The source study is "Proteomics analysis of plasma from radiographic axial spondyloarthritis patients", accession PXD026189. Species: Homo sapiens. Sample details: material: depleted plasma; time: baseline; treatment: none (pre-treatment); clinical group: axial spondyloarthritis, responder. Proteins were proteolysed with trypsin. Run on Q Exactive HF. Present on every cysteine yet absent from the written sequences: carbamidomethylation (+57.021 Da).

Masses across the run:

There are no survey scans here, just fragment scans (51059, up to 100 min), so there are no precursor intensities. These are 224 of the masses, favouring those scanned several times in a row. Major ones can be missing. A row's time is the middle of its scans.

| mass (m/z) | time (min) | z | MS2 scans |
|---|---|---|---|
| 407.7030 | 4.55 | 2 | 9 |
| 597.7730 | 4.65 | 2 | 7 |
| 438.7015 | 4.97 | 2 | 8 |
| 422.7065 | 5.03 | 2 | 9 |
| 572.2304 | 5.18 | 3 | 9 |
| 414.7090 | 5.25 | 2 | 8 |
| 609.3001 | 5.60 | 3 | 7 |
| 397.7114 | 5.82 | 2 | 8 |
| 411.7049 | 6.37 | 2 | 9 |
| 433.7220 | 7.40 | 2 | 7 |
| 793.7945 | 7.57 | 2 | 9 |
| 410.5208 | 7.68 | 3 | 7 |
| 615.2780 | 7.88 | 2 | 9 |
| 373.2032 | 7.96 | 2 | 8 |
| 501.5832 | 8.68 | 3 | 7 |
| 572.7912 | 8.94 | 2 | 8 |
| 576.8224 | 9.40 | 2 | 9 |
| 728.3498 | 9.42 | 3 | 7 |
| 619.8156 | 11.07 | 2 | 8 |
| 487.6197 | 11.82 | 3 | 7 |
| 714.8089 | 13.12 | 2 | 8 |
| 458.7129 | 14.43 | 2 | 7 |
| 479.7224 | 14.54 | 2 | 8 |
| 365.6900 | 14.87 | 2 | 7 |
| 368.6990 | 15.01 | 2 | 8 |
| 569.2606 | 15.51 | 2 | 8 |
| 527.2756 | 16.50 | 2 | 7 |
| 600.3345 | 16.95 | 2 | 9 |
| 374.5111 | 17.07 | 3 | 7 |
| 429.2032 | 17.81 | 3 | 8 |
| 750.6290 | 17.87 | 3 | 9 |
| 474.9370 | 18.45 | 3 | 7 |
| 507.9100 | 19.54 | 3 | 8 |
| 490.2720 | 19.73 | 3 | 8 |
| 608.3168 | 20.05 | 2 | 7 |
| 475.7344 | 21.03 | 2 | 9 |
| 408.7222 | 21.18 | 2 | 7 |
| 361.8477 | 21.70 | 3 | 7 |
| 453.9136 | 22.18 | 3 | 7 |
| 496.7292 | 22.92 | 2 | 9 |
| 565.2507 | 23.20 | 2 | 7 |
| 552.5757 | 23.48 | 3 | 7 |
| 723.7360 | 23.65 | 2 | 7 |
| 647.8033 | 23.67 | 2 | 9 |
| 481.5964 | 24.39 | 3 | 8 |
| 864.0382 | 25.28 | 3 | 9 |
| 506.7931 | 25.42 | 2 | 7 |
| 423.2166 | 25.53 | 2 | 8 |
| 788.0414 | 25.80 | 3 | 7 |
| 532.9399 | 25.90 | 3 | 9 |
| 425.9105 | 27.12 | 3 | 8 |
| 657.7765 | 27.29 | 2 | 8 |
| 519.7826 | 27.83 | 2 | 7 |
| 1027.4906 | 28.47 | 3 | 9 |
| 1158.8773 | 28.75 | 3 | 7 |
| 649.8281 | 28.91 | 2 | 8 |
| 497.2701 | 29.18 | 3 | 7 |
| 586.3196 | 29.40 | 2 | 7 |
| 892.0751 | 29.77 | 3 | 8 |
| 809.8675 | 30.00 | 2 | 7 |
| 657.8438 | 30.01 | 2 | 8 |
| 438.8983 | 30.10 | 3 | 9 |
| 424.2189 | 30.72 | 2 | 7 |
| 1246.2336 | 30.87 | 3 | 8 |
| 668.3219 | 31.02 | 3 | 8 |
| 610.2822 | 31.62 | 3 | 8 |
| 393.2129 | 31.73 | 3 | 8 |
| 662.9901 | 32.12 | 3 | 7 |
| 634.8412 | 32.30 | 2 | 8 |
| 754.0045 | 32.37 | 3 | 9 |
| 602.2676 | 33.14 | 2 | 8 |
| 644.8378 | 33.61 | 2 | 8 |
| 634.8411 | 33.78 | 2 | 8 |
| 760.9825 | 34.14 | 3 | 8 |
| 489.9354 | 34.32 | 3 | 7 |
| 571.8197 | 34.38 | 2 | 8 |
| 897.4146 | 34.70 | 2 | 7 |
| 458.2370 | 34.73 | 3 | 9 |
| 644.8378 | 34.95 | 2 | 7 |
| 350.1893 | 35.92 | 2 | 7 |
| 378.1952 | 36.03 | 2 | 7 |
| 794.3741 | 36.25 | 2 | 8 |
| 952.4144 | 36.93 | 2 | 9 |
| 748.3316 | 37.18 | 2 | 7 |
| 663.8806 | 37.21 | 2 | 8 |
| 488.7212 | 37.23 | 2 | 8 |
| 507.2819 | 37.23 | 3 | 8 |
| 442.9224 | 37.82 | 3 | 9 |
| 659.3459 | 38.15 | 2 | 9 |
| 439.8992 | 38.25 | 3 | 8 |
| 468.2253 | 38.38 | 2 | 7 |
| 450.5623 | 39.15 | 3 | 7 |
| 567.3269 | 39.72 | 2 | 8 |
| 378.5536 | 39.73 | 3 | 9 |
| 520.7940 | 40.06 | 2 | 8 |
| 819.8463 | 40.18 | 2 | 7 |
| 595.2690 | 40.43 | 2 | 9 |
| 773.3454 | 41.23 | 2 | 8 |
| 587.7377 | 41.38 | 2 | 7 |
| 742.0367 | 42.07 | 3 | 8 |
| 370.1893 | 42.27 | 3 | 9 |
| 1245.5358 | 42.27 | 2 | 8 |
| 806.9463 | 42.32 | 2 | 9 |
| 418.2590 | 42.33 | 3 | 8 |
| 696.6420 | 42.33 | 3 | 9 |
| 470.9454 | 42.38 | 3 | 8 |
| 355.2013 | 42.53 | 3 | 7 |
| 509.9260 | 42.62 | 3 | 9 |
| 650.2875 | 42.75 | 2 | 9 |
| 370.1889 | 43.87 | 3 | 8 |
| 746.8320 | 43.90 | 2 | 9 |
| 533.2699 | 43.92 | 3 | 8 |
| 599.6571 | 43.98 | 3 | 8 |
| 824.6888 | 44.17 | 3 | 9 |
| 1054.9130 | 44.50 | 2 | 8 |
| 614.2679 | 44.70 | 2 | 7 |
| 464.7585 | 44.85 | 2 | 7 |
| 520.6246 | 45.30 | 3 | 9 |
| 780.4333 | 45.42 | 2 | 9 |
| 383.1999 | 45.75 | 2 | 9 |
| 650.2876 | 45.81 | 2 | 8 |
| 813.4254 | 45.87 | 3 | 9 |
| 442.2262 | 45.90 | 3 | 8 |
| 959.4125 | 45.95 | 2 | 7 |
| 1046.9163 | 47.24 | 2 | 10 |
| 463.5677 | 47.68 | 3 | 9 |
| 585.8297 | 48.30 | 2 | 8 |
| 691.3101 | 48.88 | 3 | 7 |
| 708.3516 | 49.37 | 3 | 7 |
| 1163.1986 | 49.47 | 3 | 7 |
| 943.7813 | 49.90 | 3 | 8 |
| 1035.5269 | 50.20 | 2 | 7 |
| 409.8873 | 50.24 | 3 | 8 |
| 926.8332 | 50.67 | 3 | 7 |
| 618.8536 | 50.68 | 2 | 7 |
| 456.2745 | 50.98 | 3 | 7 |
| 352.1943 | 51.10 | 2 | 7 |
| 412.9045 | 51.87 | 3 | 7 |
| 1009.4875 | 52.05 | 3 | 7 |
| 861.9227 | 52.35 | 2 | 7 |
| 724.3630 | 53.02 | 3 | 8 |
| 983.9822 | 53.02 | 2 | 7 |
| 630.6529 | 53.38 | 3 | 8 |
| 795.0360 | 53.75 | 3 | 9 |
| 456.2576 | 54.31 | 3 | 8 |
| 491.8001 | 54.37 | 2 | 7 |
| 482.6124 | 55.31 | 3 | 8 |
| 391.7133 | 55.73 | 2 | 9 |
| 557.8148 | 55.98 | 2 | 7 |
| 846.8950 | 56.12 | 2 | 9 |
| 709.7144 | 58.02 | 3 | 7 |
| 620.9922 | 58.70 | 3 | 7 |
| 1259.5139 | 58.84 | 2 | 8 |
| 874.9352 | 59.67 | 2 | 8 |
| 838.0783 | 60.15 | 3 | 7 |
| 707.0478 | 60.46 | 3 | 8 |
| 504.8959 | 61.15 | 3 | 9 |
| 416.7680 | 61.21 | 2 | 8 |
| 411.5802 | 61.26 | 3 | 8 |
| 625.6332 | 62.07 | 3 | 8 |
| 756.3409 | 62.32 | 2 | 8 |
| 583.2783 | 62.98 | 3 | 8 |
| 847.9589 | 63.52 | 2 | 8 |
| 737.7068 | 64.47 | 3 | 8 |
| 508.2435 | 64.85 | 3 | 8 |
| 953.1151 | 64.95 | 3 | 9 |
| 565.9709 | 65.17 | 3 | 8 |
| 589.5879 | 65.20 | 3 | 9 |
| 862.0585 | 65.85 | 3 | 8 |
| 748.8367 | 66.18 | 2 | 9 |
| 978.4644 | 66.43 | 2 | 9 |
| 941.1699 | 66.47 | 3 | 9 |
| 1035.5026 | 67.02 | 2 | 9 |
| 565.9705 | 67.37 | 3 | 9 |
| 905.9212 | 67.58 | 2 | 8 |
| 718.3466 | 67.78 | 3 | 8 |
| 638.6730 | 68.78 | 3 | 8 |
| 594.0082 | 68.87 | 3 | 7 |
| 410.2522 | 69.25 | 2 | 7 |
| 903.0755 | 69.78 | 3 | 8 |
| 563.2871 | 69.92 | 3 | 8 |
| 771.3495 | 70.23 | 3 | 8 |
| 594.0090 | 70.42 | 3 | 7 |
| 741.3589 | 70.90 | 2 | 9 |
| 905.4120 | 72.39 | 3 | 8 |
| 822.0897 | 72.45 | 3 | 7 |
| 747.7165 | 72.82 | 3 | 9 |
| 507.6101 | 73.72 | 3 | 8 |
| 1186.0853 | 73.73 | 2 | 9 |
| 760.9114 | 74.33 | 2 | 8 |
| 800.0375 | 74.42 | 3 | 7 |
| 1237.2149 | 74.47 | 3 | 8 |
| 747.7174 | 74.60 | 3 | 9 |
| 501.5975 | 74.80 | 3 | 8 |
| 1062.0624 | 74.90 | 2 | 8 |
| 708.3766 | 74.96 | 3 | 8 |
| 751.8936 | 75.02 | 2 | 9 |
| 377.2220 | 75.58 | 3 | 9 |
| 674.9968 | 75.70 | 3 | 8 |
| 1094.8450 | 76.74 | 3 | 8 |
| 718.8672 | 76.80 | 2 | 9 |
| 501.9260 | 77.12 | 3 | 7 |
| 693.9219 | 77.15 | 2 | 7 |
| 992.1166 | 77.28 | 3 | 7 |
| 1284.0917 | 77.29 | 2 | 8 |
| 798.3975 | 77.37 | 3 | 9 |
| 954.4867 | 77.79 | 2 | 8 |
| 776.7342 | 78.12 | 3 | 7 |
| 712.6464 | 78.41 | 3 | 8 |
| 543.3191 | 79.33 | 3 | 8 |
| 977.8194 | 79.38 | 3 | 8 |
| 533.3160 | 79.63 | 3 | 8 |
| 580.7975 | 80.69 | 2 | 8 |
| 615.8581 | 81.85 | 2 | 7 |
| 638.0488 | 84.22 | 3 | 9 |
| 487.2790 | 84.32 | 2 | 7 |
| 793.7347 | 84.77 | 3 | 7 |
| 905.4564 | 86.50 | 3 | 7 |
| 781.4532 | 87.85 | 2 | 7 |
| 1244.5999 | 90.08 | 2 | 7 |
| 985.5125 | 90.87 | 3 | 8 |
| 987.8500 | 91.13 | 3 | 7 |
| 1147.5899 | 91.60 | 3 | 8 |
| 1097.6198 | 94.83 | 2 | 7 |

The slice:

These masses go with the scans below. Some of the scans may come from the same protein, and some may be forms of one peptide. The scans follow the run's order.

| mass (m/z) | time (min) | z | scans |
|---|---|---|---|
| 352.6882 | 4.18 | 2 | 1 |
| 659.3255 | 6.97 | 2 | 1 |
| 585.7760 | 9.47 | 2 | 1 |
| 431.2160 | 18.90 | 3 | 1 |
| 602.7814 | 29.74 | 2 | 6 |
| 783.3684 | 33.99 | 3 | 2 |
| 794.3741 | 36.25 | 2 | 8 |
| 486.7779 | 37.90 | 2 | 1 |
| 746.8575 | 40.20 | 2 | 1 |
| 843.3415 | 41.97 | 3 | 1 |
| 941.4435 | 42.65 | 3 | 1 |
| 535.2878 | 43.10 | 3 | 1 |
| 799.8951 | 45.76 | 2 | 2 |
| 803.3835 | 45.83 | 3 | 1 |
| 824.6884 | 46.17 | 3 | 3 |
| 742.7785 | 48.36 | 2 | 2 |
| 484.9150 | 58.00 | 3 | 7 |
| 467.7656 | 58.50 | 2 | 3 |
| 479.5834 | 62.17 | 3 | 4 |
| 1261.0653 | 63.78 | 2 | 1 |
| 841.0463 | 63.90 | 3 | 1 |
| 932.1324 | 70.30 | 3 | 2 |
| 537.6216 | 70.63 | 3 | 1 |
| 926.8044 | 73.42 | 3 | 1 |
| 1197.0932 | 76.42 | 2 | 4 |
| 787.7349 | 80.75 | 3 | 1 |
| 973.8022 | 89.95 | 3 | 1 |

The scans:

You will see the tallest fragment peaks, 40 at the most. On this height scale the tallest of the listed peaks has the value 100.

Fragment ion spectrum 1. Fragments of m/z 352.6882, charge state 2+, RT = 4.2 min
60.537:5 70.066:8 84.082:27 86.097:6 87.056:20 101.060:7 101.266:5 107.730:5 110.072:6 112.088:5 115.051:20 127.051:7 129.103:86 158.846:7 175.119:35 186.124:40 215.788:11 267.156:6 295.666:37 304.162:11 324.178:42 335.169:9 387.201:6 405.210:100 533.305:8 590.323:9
Peak annotations:
K-NH3 immonium: 84.082
a2: 87.056
R-NH3 immonium: 112.088
b2: 115.051
y1: 175.119
internal-GK: 186.124
y4 2+: 267.156
y5 2+: 295.666
y2: 304.162
y6 2+: 324.178
y3-H2O: 387.201
y3: 405.210
y4: 533.305
y5: 590.323
Ranked matches:
1. GGGKTER, probability 0.99
Protein: Complement component C8 alpha chain (C8A, P07357)

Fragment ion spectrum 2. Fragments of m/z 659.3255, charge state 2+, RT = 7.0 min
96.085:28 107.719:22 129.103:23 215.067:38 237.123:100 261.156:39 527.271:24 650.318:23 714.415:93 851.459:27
Peak annotations:
y1-H2O: 129.103
a2: 237.123
y2: 261.156
y9 2+: 527.271
p-H2O 2+: 650.318
y6: 714.415
y7: 851.459
Ranked matches:
1. TYSDHPEKVNK, probability 0.90
Protein: Ceruloplasmin (CP, P00450)

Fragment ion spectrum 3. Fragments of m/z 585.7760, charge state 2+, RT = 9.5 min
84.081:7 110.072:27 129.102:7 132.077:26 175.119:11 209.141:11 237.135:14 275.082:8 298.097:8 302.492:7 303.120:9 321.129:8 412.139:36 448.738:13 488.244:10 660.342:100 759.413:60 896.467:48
Peak annotations:
H immonium: 110.072
y1: 175.119
internal-HV-CO: 209.141
internal-HV: 237.135
b2: 275.082
internal-CH: 298.097
b3: 412.139
y8 2+: 448.738
y6: 660.342
y7: 759.413
y8: 896.467
Ranked matches:
1. NCHVSNLNGR, probability 0.90
Protein: Ficolin-2 (FCN2, Q15485)

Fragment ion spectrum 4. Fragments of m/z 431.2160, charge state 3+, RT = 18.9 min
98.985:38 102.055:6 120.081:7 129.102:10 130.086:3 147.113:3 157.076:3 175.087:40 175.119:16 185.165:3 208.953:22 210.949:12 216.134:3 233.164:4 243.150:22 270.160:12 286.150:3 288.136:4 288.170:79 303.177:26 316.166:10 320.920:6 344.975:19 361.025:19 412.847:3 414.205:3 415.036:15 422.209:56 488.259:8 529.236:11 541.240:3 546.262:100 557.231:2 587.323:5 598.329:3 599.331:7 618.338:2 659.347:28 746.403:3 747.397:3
Peak annotations: none made
Ranked matches: unidentified

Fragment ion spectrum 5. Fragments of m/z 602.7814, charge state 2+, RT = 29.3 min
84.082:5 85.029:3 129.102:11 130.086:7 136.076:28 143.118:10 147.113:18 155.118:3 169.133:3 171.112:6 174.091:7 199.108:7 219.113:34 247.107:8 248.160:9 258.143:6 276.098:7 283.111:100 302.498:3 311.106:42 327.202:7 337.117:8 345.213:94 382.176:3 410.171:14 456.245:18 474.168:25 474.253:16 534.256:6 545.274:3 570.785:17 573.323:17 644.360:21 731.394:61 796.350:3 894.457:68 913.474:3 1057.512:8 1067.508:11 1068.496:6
Peak annotations:
K-NH3 immonium: 84.082
y1-H2O: 129.102
y1-NH3: 130.086
Y immonium: 136.076
internal-AV-CO: 143.118
y1: 147.113
internal-AV: 171.112
internal-PT: 199.108
b2-CH4SO: 247.107
y2: 248.160
internal-SAV: 258.143
a2: 283.111
b2: 311.106
y3-H2O: 327.202
y3: 345.213
b3-CH4SO: 410.171
y4-H2O: 456.245
b3: 474.168
y4: 474.253
p-CH4SO 2+: 570.785
y5: 573.323
y6: 644.360
y7: 731.394
b7-CH4SO: 796.350
y8: 894.457
y9: 1057.512
Ranked matches:
1. M[+15.9949]YYSAVEPTK, probability 0.99
Protein: Ceruloplasmin (CP, P00450)

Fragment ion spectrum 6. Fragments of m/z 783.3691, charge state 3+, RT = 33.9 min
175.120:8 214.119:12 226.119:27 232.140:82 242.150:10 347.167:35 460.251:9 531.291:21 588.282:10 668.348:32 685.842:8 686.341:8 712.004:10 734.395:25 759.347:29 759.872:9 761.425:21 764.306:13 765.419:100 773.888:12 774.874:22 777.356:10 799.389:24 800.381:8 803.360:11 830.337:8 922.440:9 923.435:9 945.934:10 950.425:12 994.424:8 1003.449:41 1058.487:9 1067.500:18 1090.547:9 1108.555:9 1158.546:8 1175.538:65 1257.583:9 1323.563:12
Peak annotations:
y1: 175.120
b2: 214.119
y2: 232.140
y3: 347.167
y4: 460.251
y5: 531.291
y6: 668.348
y12 2+: 685.842
y12 2+ iso1: 686.341
y18 3+: 712.004
p-NH3 3+: 777.356
y7: 799.389
y16 2+: 945.934
y17 2+: 1003.449
b18 2+: 1058.487
y18 2+: 1067.500
Ranked matches:
1. VNKDDEEFIESNKMHAIN[+0.9840]GR as its M+1 isotope, probability 0.90
Protein: Ceruloplasmin (CP, P00450)

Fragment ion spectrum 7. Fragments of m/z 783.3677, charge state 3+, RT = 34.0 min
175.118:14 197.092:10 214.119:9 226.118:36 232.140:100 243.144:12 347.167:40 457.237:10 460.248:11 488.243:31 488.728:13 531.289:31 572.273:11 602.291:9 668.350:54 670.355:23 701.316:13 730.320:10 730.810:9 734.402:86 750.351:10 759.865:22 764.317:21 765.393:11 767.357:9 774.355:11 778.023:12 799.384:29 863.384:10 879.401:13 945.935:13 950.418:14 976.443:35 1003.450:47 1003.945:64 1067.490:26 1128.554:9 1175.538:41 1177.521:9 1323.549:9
Peak annotations:
y1: 175.118
b2-NH3: 197.092
b2: 214.119
y2: 232.140
internal-NK: 243.144
y3: 347.167
b4: 457.237
y4: 460.248
y5: 531.289
b5: 572.273
y6: 668.350
b6: 701.316
y7: 799.384
y15-H2O 2+: 879.401
y16 2+: 945.935
y17 2+: 1003.450
y17 2+ iso1: 1003.945
y18 2+: 1067.490
y10: 1128.554
Ranked matches:
1. VNKDDEEFIESNKMHAIN[+0.9840]GR as its M+1 isotope, probability 0.90
Protein: Ceruloplasmin (CP, P00450)

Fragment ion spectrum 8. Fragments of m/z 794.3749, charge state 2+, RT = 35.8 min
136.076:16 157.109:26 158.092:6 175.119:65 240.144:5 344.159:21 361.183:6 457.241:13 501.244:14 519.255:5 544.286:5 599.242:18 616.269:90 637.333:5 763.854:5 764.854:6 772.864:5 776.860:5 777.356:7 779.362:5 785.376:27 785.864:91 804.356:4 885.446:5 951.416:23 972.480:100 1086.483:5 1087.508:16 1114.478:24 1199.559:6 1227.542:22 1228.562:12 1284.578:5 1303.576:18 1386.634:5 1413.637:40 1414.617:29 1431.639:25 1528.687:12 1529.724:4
Peak annotations:
Y immonium: 136.076
y1-H2O: 157.109
y1-NH3: 158.092
y1: 175.119
y3-NH3: 344.159
y3: 361.183
y4-NH3: 457.241
b4: 501.244
b5-NH3: 599.242
b5: 616.269
y5: 637.333
p-H2O 2+: 785.376
p-NH3 2+: 785.864
b7: 804.356
y7: 885.446
b8: 951.416
y8: 972.480
a9: 1086.483
y9: 1087.508
b9: 1114.478
b11: 1284.578
y11: 1303.576
b12: 1413.637
y12-NH3: 1414.617
y12: 1431.639
Ranked matches:
1. RQSEDSTFYLGER, probability 0.99
Protein: Ceruloplasmin (CP, P00450)

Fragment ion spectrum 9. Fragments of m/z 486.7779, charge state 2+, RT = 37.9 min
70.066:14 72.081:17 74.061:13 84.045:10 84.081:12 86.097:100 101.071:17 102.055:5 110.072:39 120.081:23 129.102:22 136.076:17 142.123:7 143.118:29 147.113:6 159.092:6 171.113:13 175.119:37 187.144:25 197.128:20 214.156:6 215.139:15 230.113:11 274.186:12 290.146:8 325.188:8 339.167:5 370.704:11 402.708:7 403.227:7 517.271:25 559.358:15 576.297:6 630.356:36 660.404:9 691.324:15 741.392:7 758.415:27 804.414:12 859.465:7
Peak annotations:
T immonium: 74.061
Q-NH3 immonium: 84.045
L/I immonium: 86.097
Q immonium: 101.071
y1: 175.119
a2: 187.144
b2-H2O: 197.128
b2: 215.139
internal-TQ: 230.113
y2: 290.146
b3-H2O: 325.188
y6-H2O 2+: 370.704
y3: 403.227
y4: 517.271
y5: 630.356
y6-NH3: 741.392
y6: 758.415
y7: 859.465
Ranked matches:
1. LTQLNLDR, probability 0.99
Protein: Platelet glycoprotein Ib alpha chain (GP1BA, P07359)

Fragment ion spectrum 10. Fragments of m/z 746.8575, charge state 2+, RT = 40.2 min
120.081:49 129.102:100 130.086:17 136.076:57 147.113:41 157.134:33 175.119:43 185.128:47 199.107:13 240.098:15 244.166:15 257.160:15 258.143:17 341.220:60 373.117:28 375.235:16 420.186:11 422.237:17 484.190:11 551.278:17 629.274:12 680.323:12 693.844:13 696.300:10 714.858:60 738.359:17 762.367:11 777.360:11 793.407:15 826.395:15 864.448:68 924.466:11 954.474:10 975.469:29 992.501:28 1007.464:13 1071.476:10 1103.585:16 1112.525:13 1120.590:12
Peak annotations:
F immonium: 120.081
y1-H2O: 129.102
y1-NH3: 130.086
y1: 147.113
internal-AL-CO: 157.134
internal-AL: 185.128
y2-H2O: 257.160
y2-NH3: 258.143
b3: 373.117
y3: 422.237
b4-NH3: 484.190
y4: 551.278
b5: 629.274
y5: 680.323
p-CH4SO 2+: 714.858
y6: 793.407
y7: 864.448
y8-NH3: 975.469
y8: 992.501
b9: 1071.476
y9: 1120.590
Ranked matches:
1. [-17.0265]-QNM[+15.9949]KQALEEFQK, probability 0.99
Protein: Complement component C8 beta chain (C8B, P07358)

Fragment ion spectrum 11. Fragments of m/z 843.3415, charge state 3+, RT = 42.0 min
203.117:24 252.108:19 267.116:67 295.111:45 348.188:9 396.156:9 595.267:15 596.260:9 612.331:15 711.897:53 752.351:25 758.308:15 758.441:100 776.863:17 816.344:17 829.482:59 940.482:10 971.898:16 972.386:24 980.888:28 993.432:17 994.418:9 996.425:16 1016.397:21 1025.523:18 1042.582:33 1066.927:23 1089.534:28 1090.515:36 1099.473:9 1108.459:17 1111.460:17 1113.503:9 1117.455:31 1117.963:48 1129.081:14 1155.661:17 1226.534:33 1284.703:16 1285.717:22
Peak annotations:
a2: 267.116
b2: 295.111
y3: 348.188
b3: 396.156
y6: 752.351
y16-H2O 2+: 971.898
y16-NH3 2+: 972.386
y16 2+: 980.888
y8: 996.425
y17 2+: 1016.397
y18 2+: 1066.927
y19-H2O 2+: 1108.459
y9: 1111.460
y19 2+: 1117.455
y19 2+ iso1: 1117.963
Ranked matches:
1. M[+15.9949]FTTAPDQVDKEDEDFQESNK and a calcium ion in place of two protons (+37.947 Da), position not fixed by the fragments, probability 0.40
Protein: Ceruloplasmin (CP, P00450), if the peptide is right

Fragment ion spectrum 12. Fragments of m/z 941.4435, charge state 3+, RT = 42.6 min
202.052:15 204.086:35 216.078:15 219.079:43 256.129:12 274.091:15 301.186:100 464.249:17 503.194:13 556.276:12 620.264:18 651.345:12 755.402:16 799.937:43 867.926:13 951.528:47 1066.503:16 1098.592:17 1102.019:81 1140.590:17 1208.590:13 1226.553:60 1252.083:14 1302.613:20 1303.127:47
Peak annotations:
b2: 219.079
b3-CH4SO: 256.129
y3: 301.186
y4: 464.249
b5-H2O: 503.194
b6: 620.264
internal-PVYKY: 651.345
y6: 755.402
y8: 951.528
y18 2+: 1066.503
y9: 1098.592
y19 2+: 1102.019
y21 2+: 1208.590
y22 2+: 1252.083
y23 2+: 1302.613
Ranked matches:
1. AM[+15.9949]TSNVASVQCDNSDKFPVYKYPGK, probability 0.90
Protein: Platelet glycoprotein Ib alpha chain (GP1BA, P07359)

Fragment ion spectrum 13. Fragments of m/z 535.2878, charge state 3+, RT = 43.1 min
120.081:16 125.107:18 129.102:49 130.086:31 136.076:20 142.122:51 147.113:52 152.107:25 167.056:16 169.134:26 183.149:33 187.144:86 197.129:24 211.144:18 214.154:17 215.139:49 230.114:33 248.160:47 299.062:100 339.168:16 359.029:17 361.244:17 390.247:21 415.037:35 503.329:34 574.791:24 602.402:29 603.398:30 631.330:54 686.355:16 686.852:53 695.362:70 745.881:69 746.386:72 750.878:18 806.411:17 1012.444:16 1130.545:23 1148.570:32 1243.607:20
Against scan 9, the neutral mass is about 631.30 Da heavier. Recurring here: scan 9's b2. Shifted by that mass: scan 9's y1 to 806.411 (y6 here), y4 to 1148.570 (y9 here).
Peak annotations:
y1-H2O: 129.102
y1-NH3: 130.086
y1: 147.113
a2: 187.144
b2-H2O: 197.129
b2: 215.139
internal-TQ: 230.114
y2: 248.160
y3: 361.244
y9 2+: 574.791
y10 2+: 631.330
y11-H2O 2+: 686.355
y11-NH3 2+: 686.852
y11 2+: 695.362
y12 2+: 745.881
y12 2+ iso1: 746.386
y6: 806.411
y9: 1148.570
b10: 1243.607
Ranked matches:
1. LTQLNLDRCELTK, probability 0.99
Protein: Platelet glycoprotein Ib alpha chain (GP1BA, P07359)

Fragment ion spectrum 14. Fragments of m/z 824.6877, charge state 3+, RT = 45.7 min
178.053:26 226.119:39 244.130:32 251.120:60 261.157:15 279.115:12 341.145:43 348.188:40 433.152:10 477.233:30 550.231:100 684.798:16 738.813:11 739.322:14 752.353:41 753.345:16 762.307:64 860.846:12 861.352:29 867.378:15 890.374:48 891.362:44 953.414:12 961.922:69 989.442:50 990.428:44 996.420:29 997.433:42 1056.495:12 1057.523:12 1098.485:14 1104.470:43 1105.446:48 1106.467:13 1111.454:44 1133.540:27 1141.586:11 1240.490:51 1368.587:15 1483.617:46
Peak annotations:
y2-NH3: 244.130
y2: 261.157
internal-PDQ: 341.145
y3: 348.188
y4: 477.233
b5: 550.231
y11 2+: 684.798
b13 2+: 738.813
y6: 752.353
b7: 762.307
b15 2+: 860.846
y7: 867.378
b8: 890.374
y16-NH3 2+: 953.414
y16 2+: 961.922
b9: 989.442
y8: 996.420
y17 2+: 997.433
b10: 1104.470
b19 2+: 1106.467
y9: 1111.454
y10: 1240.490
y11: 1368.587
y12: 1483.617
Ranked matches:
1. M[+15.9949]FTT[-18.0106]APDQVDKEDEDFQESNK, probability 0.40
2. M[+15.9949]FT[-18.0106]TAPDQVDKEDEDFQESNK, probability 0.40
Protein: Ceruloplasmin (CP, P00450)

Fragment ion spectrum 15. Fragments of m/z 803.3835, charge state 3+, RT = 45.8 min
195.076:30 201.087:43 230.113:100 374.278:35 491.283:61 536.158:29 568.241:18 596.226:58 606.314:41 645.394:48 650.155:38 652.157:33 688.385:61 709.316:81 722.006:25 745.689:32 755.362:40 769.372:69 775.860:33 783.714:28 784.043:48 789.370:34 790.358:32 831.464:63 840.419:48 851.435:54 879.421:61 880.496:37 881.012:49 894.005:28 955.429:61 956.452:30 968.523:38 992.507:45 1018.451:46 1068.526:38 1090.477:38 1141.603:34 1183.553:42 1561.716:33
Peak annotations: none made
Ranked matches: none found

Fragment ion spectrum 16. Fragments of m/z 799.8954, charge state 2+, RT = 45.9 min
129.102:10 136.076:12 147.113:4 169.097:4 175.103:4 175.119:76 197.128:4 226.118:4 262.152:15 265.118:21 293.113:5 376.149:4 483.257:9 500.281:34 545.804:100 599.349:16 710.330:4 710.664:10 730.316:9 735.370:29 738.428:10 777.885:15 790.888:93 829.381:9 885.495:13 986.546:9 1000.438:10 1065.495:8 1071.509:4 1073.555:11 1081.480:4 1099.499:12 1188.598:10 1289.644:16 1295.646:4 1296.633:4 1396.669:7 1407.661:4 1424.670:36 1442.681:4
Peak annotations:
Y immonium: 136.076
y1: 175.119
internal-VP: 197.128
a2: 265.118
b2: 293.113
b3-H2O: 376.149
y4-NH3: 483.257
y4: 500.281
y9 2+: 545.804
y5: 599.349
y12 2+: 735.370
y6-NH3: 738.428
p-H2O 2+: 790.888
y7-NH3: 885.495
y8-NH3: 986.546
b8: 1000.438
a9: 1071.509
b9-H2O: 1081.480
b9: 1099.499
y10-NH3: 1188.598
y11-NH3: 1289.644
a12: 1396.669
b12: 1424.670
Ranked matches:
1. Q[+0.9840]YTDSTFRVPVER, probability 0.99
Protein: Ceruloplasmin (CP, P00450)

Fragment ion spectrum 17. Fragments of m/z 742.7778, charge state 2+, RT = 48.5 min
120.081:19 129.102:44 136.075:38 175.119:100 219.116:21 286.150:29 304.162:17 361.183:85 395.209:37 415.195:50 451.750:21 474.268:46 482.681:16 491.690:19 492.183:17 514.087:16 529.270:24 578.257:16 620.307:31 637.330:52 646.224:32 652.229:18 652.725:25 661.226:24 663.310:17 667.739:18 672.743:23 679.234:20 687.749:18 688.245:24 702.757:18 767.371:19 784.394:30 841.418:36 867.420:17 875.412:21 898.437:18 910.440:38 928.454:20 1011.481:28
Compared with scan 8, the neutral mass is about 103.19 Da lighter. Recurring here: scan 8's y1, y3 and y5.
Peak annotations:
F immonium: 120.081
Y immonium: 136.075
y1: 175.119
y2-H2O: 286.150
y2: 304.162
y3: 361.183
y4: 474.268
y5-NH3: 620.307
y5: 637.330
y6-NH3: 767.371
y6: 784.394
Ranked matches:
1. QSEDSTFYLGER with an iron(III) ion in place of three protons (+52.911 Da); the site is not settled, probability 0.90
Protein: Ceruloplasmin (CP, P00450)

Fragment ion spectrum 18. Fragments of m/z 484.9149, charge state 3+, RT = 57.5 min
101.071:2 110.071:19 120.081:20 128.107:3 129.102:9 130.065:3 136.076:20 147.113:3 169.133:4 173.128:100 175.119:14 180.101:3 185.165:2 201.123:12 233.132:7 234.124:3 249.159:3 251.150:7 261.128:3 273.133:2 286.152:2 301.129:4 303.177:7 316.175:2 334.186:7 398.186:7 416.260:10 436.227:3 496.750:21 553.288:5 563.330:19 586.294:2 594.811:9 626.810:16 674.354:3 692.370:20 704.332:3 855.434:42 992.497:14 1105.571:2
Peak annotations:
Q immonium: 101.071
H immonium: 110.071
F immonium: 120.081
Y immonium: 136.076
a2: 173.128
y1: 175.119
b2: 201.123
internal-LM[+15.9949]-CO: 233.132
internal-LH: 251.150
internal-LM[+15.9949]: 261.128
internal-HY-CO: 273.133
y2-NH3: 286.152
internal-HY: 301.129
y2: 303.177
internal-M[+15.9949]LH: 398.186
y3: 416.260
y7 2+: 496.750
y8 2+: 553.288
y4: 563.330
y9-CH4SO 2+: 594.811
y9 2+: 626.810
y5-H2O: 674.354
y5: 692.370
y6: 855.434
y7: 992.497
y8: 1105.571
Ranked matches:
1. SLM[+15.9949]LHYEFLQR, probability 0.99
Protein: Complement component C8 beta chain (C8B, P07358)

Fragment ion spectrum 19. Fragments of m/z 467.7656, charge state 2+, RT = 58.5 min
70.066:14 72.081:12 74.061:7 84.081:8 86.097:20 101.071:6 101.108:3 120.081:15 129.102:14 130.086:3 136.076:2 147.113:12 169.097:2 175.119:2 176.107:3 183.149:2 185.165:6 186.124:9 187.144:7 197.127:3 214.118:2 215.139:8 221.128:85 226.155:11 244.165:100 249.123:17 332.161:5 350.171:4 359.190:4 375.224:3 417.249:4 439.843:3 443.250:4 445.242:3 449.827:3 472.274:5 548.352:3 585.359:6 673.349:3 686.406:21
Peak annotations:
P immonium: 70.066
a1: 74.061
K-NH3 immonium: 84.081
L/I immonium: 86.097
K immonium: 101.108
F immonium: 120.081
y1-H2O: 129.102
y1-NH3: 130.086
y1: 147.113
internal-TL-CO: 187.144
internal-TL-H2O: 197.127
internal-TL: 215.139
a2: 221.128
y2-H2O: 226.155
y2: 244.165
b2: 249.123
b3-H2O: 332.161
b3: 350.171
y3: 359.190
internal-TLLD: 443.250
b4-H2O: 445.242
y4: 472.274
y5: 585.359
b6-H2O: 673.349
y6: 686.406
Ranked matches:
1. TFTLLDPK, probability 0.99
Protein: N-acetylmuramoyl-L-alanine amidase (PGLYRP2, Q96PD5)

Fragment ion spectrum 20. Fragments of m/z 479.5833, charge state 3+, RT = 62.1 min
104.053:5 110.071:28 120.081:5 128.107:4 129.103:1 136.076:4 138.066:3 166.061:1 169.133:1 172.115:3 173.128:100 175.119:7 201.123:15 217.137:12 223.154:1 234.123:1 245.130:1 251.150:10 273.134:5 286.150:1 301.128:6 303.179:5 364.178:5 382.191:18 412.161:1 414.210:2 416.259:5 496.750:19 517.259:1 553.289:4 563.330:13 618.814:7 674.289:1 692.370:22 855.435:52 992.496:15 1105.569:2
Compared with scan 18, the neutral mass is about 15.99 Da lighter. Shared peaks include scan 18's y3, y4, y5, y6, y7, y7 2+, y8 and y8 2+. Shifted by that mass, divided by the ion's charge: scan 18's y9 2+ to 618.814.
Peak annotations:
M immonium: 104.053
H immonium: 110.071
F immonium: 120.081
Y immonium: 136.076
a2: 173.128
y1: 175.119
b2: 201.123
internal-LM-CO: 217.137
internal-LH-CO: 223.154
internal-LM: 245.130
internal-LH: 251.150
internal-HY-CO: 273.134
y2-NH3: 286.150
internal-HY: 301.128
y2: 303.179
b6-H2O 2+: 364.178
internal-MLH: 382.191
internal-LHY: 414.210
y3: 416.259
y7 2+: 496.750
y8 2+: 553.289
y4: 563.330
y9 2+: 618.814
y5: 692.370
y6: 855.435
y7: 992.496
y8: 1105.569
Ranked matches:
1. SLMLHYEFLQR, probability 0.99
Protein: Complement component C8 beta chain (C8B, P07358)

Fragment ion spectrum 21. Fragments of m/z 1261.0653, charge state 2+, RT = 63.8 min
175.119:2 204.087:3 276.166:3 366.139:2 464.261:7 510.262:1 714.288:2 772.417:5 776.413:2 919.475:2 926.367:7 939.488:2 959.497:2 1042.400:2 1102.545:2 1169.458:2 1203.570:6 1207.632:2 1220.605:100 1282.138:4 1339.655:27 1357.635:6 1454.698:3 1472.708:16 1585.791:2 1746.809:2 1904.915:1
Peak annotations:
y7: 776.413
y8: 939.488
y9: 1102.545
y11-H2O: 1357.635
y12-H2O: 1454.698
y12: 1472.708
y13: 1585.791
Ranked matches:
1. SGAGTEDSACIPW[+15.9949]AYYSTVDQVK, probability 0.35
Protein: Ceruloplasmin (CP, P00450), if the peptide is right

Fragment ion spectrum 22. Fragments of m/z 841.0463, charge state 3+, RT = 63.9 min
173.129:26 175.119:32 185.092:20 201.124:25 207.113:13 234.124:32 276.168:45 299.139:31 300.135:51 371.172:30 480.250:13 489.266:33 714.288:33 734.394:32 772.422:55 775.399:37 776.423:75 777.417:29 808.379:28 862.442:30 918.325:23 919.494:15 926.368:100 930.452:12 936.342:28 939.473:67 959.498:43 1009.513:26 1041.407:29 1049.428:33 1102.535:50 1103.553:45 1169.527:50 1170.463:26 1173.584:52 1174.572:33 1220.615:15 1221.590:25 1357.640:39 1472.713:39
Peak annotations:
internal-PW[+15.9949]A: 371.172
y4: 489.266
y7: 776.423
b10-H2O: 918.325
b10: 936.342
y8: 939.473
b11: 1049.428
y9: 1102.535
y10: 1173.584
y11-H2O: 1357.640
y12: 1472.713
Ranked matches:
1. SGAGTEDSACIPW[+15.9949]AYYSTVDQVK, probability 0.35
Protein: Ceruloplasmin (CP, P00450), if the peptide is right

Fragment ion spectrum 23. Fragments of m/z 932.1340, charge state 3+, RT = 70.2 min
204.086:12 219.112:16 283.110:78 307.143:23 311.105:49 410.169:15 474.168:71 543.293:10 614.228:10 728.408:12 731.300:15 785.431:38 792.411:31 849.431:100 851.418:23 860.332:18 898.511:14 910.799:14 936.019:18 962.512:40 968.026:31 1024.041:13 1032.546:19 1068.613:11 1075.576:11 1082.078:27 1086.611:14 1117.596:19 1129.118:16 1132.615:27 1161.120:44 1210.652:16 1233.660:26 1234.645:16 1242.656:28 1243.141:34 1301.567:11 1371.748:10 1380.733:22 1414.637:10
Peak annotations:
a2: 283.110
y2: 307.143
b2: 311.105
b3-CH4SO: 410.169
b3: 474.168
b5-H2O: 614.228
y6-CH4SO: 728.408
b6: 731.300
y7-CH4SO: 785.431
y6: 792.411
y7: 849.431
y8-CH4SO: 898.511
p-CH4SO 3+: 910.799
y17-CH4SO 2+: 936.019
y8: 962.512
y17 2+: 968.026
y18-NH3 2+: 1024.041
y18 2+: 1032.546
y10-CH4SO: 1068.613
y19 2+: 1082.078
y20 2+: 1117.596
y21-CH4SO 2+: 1129.118
y10: 1132.615
y21 2+: 1161.120
y22-CH4SO 2+: 1210.652
y11: 1233.660
y22 2+: 1242.656
b11: 1301.567
y12: 1380.733
b12: 1414.637
Ranked matches:
1. M[+15.9949]YYSAVEPTKDIFTGLIGPM[+15.9949]KICK, probability 0.99
Protein: Ceruloplasmin (CP, P00450)

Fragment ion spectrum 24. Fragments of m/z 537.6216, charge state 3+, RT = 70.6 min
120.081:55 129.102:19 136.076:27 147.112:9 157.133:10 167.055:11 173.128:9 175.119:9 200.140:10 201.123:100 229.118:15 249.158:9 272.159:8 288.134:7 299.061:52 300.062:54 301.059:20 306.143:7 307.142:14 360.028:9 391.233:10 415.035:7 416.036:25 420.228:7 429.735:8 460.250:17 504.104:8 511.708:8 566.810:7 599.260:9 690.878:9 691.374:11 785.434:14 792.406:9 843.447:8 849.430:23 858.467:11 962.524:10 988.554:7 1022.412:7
Peak annotations:
F immonium: 120.081
y1-H2O: 129.102
y1: 147.112
a2: 201.123
b2: 229.118
internal-TGL: 272.159
internal-FTG-H2O: 288.134
internal-FTG: 306.143
y2: 307.142
y3: 420.228
y10 2+: 566.810
y12 2+: 690.878
y12 2+ iso1: 691.374
y7-CH4SO: 785.434
y6: 792.406
y7: 849.430
y8: 962.524
Ranked matches:
1. DIFTGLIGPM[+15.9949]KICK as its M+2 isotope, probability 0.95
Protein: Ceruloplasmin (CP, P00450)

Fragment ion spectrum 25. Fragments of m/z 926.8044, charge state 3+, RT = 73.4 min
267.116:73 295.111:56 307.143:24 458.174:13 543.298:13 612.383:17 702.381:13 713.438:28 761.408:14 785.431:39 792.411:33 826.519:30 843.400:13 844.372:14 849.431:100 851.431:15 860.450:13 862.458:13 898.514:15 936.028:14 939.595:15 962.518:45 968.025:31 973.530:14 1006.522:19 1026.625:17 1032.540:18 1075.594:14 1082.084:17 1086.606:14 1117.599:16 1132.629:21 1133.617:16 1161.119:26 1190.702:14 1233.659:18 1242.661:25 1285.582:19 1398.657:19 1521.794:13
Compared with scan 23, this peptide measures about 15.99 Da lighter. Recurring here: scan 23's y10, y11, y17 2+, y18 2+, y19 2+, y20 2+, y21 2+ and y22 2+. Moved by the same mass: that scan's b2 to 295.111, b3 to 458.174, b11 to 1285.582, b12 to 1398.657.
Peak annotations:
a2: 267.116
b2: 295.111
y2: 307.143
b3: 458.174
internal-PTKDIF: 702.381
y7-CH4SO: 785.431
y6: 792.411
b15-H2O 2+: 843.400
y7: 849.431
y15-NH3 2+: 860.450
y8-CH4SO: 898.514
y17-CH4SO 2+: 936.028
y8: 962.518
y17 2+: 968.025
y18 2+: 1032.540
y9: 1075.594
y19 2+: 1082.084
y20 2+: 1117.599
y10: 1132.629
y21 2+: 1161.119
y11: 1233.659
y22 2+: 1242.661
b11: 1285.582
b12: 1398.657
Ranked matches:
1. MYYSAVEPTKDIFTGLIGPM[+15.9949]KICK, probability 0.99
Protein: Ceruloplasmin (CP, P00450)

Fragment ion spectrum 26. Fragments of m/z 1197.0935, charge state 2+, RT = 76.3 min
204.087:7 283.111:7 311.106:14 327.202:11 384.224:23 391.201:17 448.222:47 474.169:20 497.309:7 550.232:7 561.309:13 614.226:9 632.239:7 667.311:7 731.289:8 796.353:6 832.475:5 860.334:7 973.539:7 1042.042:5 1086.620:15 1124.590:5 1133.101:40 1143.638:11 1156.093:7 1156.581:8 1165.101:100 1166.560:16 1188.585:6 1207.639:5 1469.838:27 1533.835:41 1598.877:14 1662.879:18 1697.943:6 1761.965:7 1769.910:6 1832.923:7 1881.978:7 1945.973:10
Compared with scan 23, this peptide measures about 401.21 Da lighter. Shared peaks include that scan's b2 and b3. Moved by the same mass, divided by the ion's charge: scan 23's y6 to 391.201 (y3 here), y7 to 448.222 (y4 here), y8 to 561.309 (y5 here), y22 2+ to 1042.042 (y19 2+ here).
Peak annotations:
a2: 283.111
b2: 311.106
y3-CH4SO: 327.202
y4-CH4SO: 384.224
y3: 391.201
y4: 448.222
b3: 474.169
y5-CH4SO: 497.309
y5: 561.309
b5-H2O: 614.226
b5: 632.239
b6-CH4SO: 667.311
b7-CH4SO: 796.353
y19 2+: 1042.042
y11-CH4SO: 1143.638
p-CH4SO 2+: 1165.101
p-NH3 2+: 1188.585
y11: 1207.639
y14-CH4SO: 1469.838
y14: 1533.835
y15-CH4SO: 1598.877
y15: 1662.879
y16-CH4SO: 1697.943
b17: 1945.973
Ranked matches:
1. M[+15.9949]YYSAVEPTKDIFTGLIGPM[+15.9949]K, probability 0.99
Protein: Ceruloplasmin (CP, P00450)

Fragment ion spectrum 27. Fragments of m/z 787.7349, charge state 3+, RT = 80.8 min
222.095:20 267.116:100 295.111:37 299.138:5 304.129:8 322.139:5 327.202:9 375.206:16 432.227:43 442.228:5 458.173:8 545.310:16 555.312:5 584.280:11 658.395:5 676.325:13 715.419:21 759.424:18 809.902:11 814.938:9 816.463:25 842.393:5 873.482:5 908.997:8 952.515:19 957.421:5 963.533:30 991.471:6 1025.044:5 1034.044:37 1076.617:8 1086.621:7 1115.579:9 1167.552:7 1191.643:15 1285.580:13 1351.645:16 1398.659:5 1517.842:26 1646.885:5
Against scan 25, this peptide measures about 417.21 Da lighter. The peaks in common include scan 25's b2, b3, b11 and b12. Moved by the same mass: scan 25's y6 to 375.206 (y3 here), y7 to 432.227 (y4 here), y8 to 545.310 (y5 here), y9 to 658.395 (y6 here), y10 to 715.419 (y7 here).
Peak annotations:
a2: 267.116
b2: 295.111
internal-YSA-H2O: 304.129
internal-YSA: 322.139
internal-PTK: 327.202
y3: 375.206
y4: 432.227
internal-PTKD: 442.228
b3: 458.173
y5: 545.310
internal-PTKDI: 555.312
y6: 658.395
y7: 715.419
y14 2+: 759.424
y15-H2O 2+: 814.938
y8: 816.463
y16 2+: 873.482
y17 2+: 908.997
y18 2+: 952.515
y9: 963.533
y19-H2O 2+: 1025.044
y19 2+: 1034.044
y10: 1076.617
y20 2+: 1115.579
y11: 1191.643
b11: 1285.580
b12: 1398.659
y14: 1517.842
y15: 1646.885
Ranked matches:
1. MYYSAVEPTKDIFTGLIGPMK, probability 0.99
Protein: Ceruloplasmin (CP, P00450)
Probably co-isolated: LLQDEFPGIPSPLDAAVECHR (3+, m/z 788.73): y7 842.393, y8 957.421, y10 1167.552, y12 1351.645

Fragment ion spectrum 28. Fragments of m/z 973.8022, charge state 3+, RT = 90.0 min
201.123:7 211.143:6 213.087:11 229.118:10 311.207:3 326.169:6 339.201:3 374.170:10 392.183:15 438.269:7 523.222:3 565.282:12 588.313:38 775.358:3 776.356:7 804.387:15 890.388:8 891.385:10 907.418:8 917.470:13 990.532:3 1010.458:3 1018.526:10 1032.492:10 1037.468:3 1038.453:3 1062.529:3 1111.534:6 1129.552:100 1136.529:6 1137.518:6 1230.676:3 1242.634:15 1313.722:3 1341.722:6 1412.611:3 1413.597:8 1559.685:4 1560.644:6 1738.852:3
Peak annotations: none made
Ranked matches: not identified
Seems to contain ions of: EVYM[+15.9949]PSSIFQDDFVIPDISEPGTWK (3+, m/z 972.79): b2 229.118, b3 392.183, y5 588.313, y7 804.387, y8 917.470, y10 1129.552, y11 1242.634

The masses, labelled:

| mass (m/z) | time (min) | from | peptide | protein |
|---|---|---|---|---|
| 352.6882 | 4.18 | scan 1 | GGGKTER | C8A |
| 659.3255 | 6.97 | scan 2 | TYSDHPEKVNK | CP |
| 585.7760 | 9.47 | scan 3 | NCHVSNLNGR | FCN2 |
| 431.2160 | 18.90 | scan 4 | unknown | - |
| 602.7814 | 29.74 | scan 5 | M[+15.9949]YYSAVEPTK | CP |
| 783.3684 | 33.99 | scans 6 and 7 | VNKDDEEFIESNKMHAIN[+0.9840]GR as its M+1 isotope | CP |
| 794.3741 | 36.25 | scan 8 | RQSEDSTFYLGER | CP |
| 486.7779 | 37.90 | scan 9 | LTQLNLDR | GP1BA |
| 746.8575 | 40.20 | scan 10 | [-17.0265]-QNM[+15.9949]KQALEEFQK | C8B |
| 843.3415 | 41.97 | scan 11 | M[+15.9949]FTTAPDQVDKEDEDFQESNK + a calcium ion in place of two protons (+37.947 Da) (site open) (only a guess) | CP, if the peptide is right |
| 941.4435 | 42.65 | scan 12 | AM[+15.9949]TSNVASVQCDNSDKFPVYKYPGK | GP1BA |
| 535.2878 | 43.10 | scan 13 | LTQLNLDRCELTK | GP1BA |
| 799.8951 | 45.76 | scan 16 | Q[+0.9840]YTDSTFRVPVER | CP |
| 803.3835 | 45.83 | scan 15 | unknown | - |
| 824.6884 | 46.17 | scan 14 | M[+15.9949]FTT[-18.0106]APDQVDKEDEDFQESNK (site uncertain) | CP |
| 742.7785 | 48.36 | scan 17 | QSEDSTFYLGER plus an iron(III) ion in place of three protons (+52.911 Da), site not determined | CP |
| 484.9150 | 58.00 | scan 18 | SLM[+15.9949]LHYEFLQR | C8B |
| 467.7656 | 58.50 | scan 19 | TFTLLDPK | PGLYRP2 |
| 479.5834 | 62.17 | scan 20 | SLMLHYEFLQR | C8B |
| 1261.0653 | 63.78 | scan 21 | SGAGTEDSACIPW[+15.9949]AYYSTVDQVK (only a guess) | CP, if the peptide is right |
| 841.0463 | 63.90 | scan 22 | SGAGTEDSACIPW[+15.9949]AYYSTVDQVK (only a guess) | CP, if the peptide is right |
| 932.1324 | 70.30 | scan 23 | M[+15.9949]YYSAVEPTKDIFTGLIGPM[+15.9949]KICK | CP |
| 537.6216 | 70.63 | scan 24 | DIFTGLIGPM[+15.9949]KICK as its M+2 isotope | CP |
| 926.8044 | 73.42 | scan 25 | MYYSAVEPTKDIFTGLIGPM[+15.9949]KICK | CP |
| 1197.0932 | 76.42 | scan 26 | M[+15.9949]YYSAVEPTKDIFTGLIGPM[+15.9949]K | CP |
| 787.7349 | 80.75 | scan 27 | MYYSAVEPTKDIFTGLIGPMK | CP |
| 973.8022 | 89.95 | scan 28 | unknown | - |

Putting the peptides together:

- Scans 2, 5, 6, 7, 8, 14, 16, 17, 23, 24, 25, 26 and 27: 10 peptides of Ceruloplasmin (CP, P00450). These scans cover residues 538-561, 599-619, 720-732, 786-798 and 937-964 of its 1065 residues. Scans 11, 21 and 22 may belong here too.
- Scans 9, 12 and 13: 3 peptides of Platelet glycoprotein Ib alpha chain (GP1BA, P07359). These scans cover residues 73-85 and 254-278 of its 652 residues.
- Scans 10, 18 and 20: 2 peptides of Complement component C8 beta chain (C8B, P07358). These scans cover residues 310-320 and 487-498 of its 591 residues.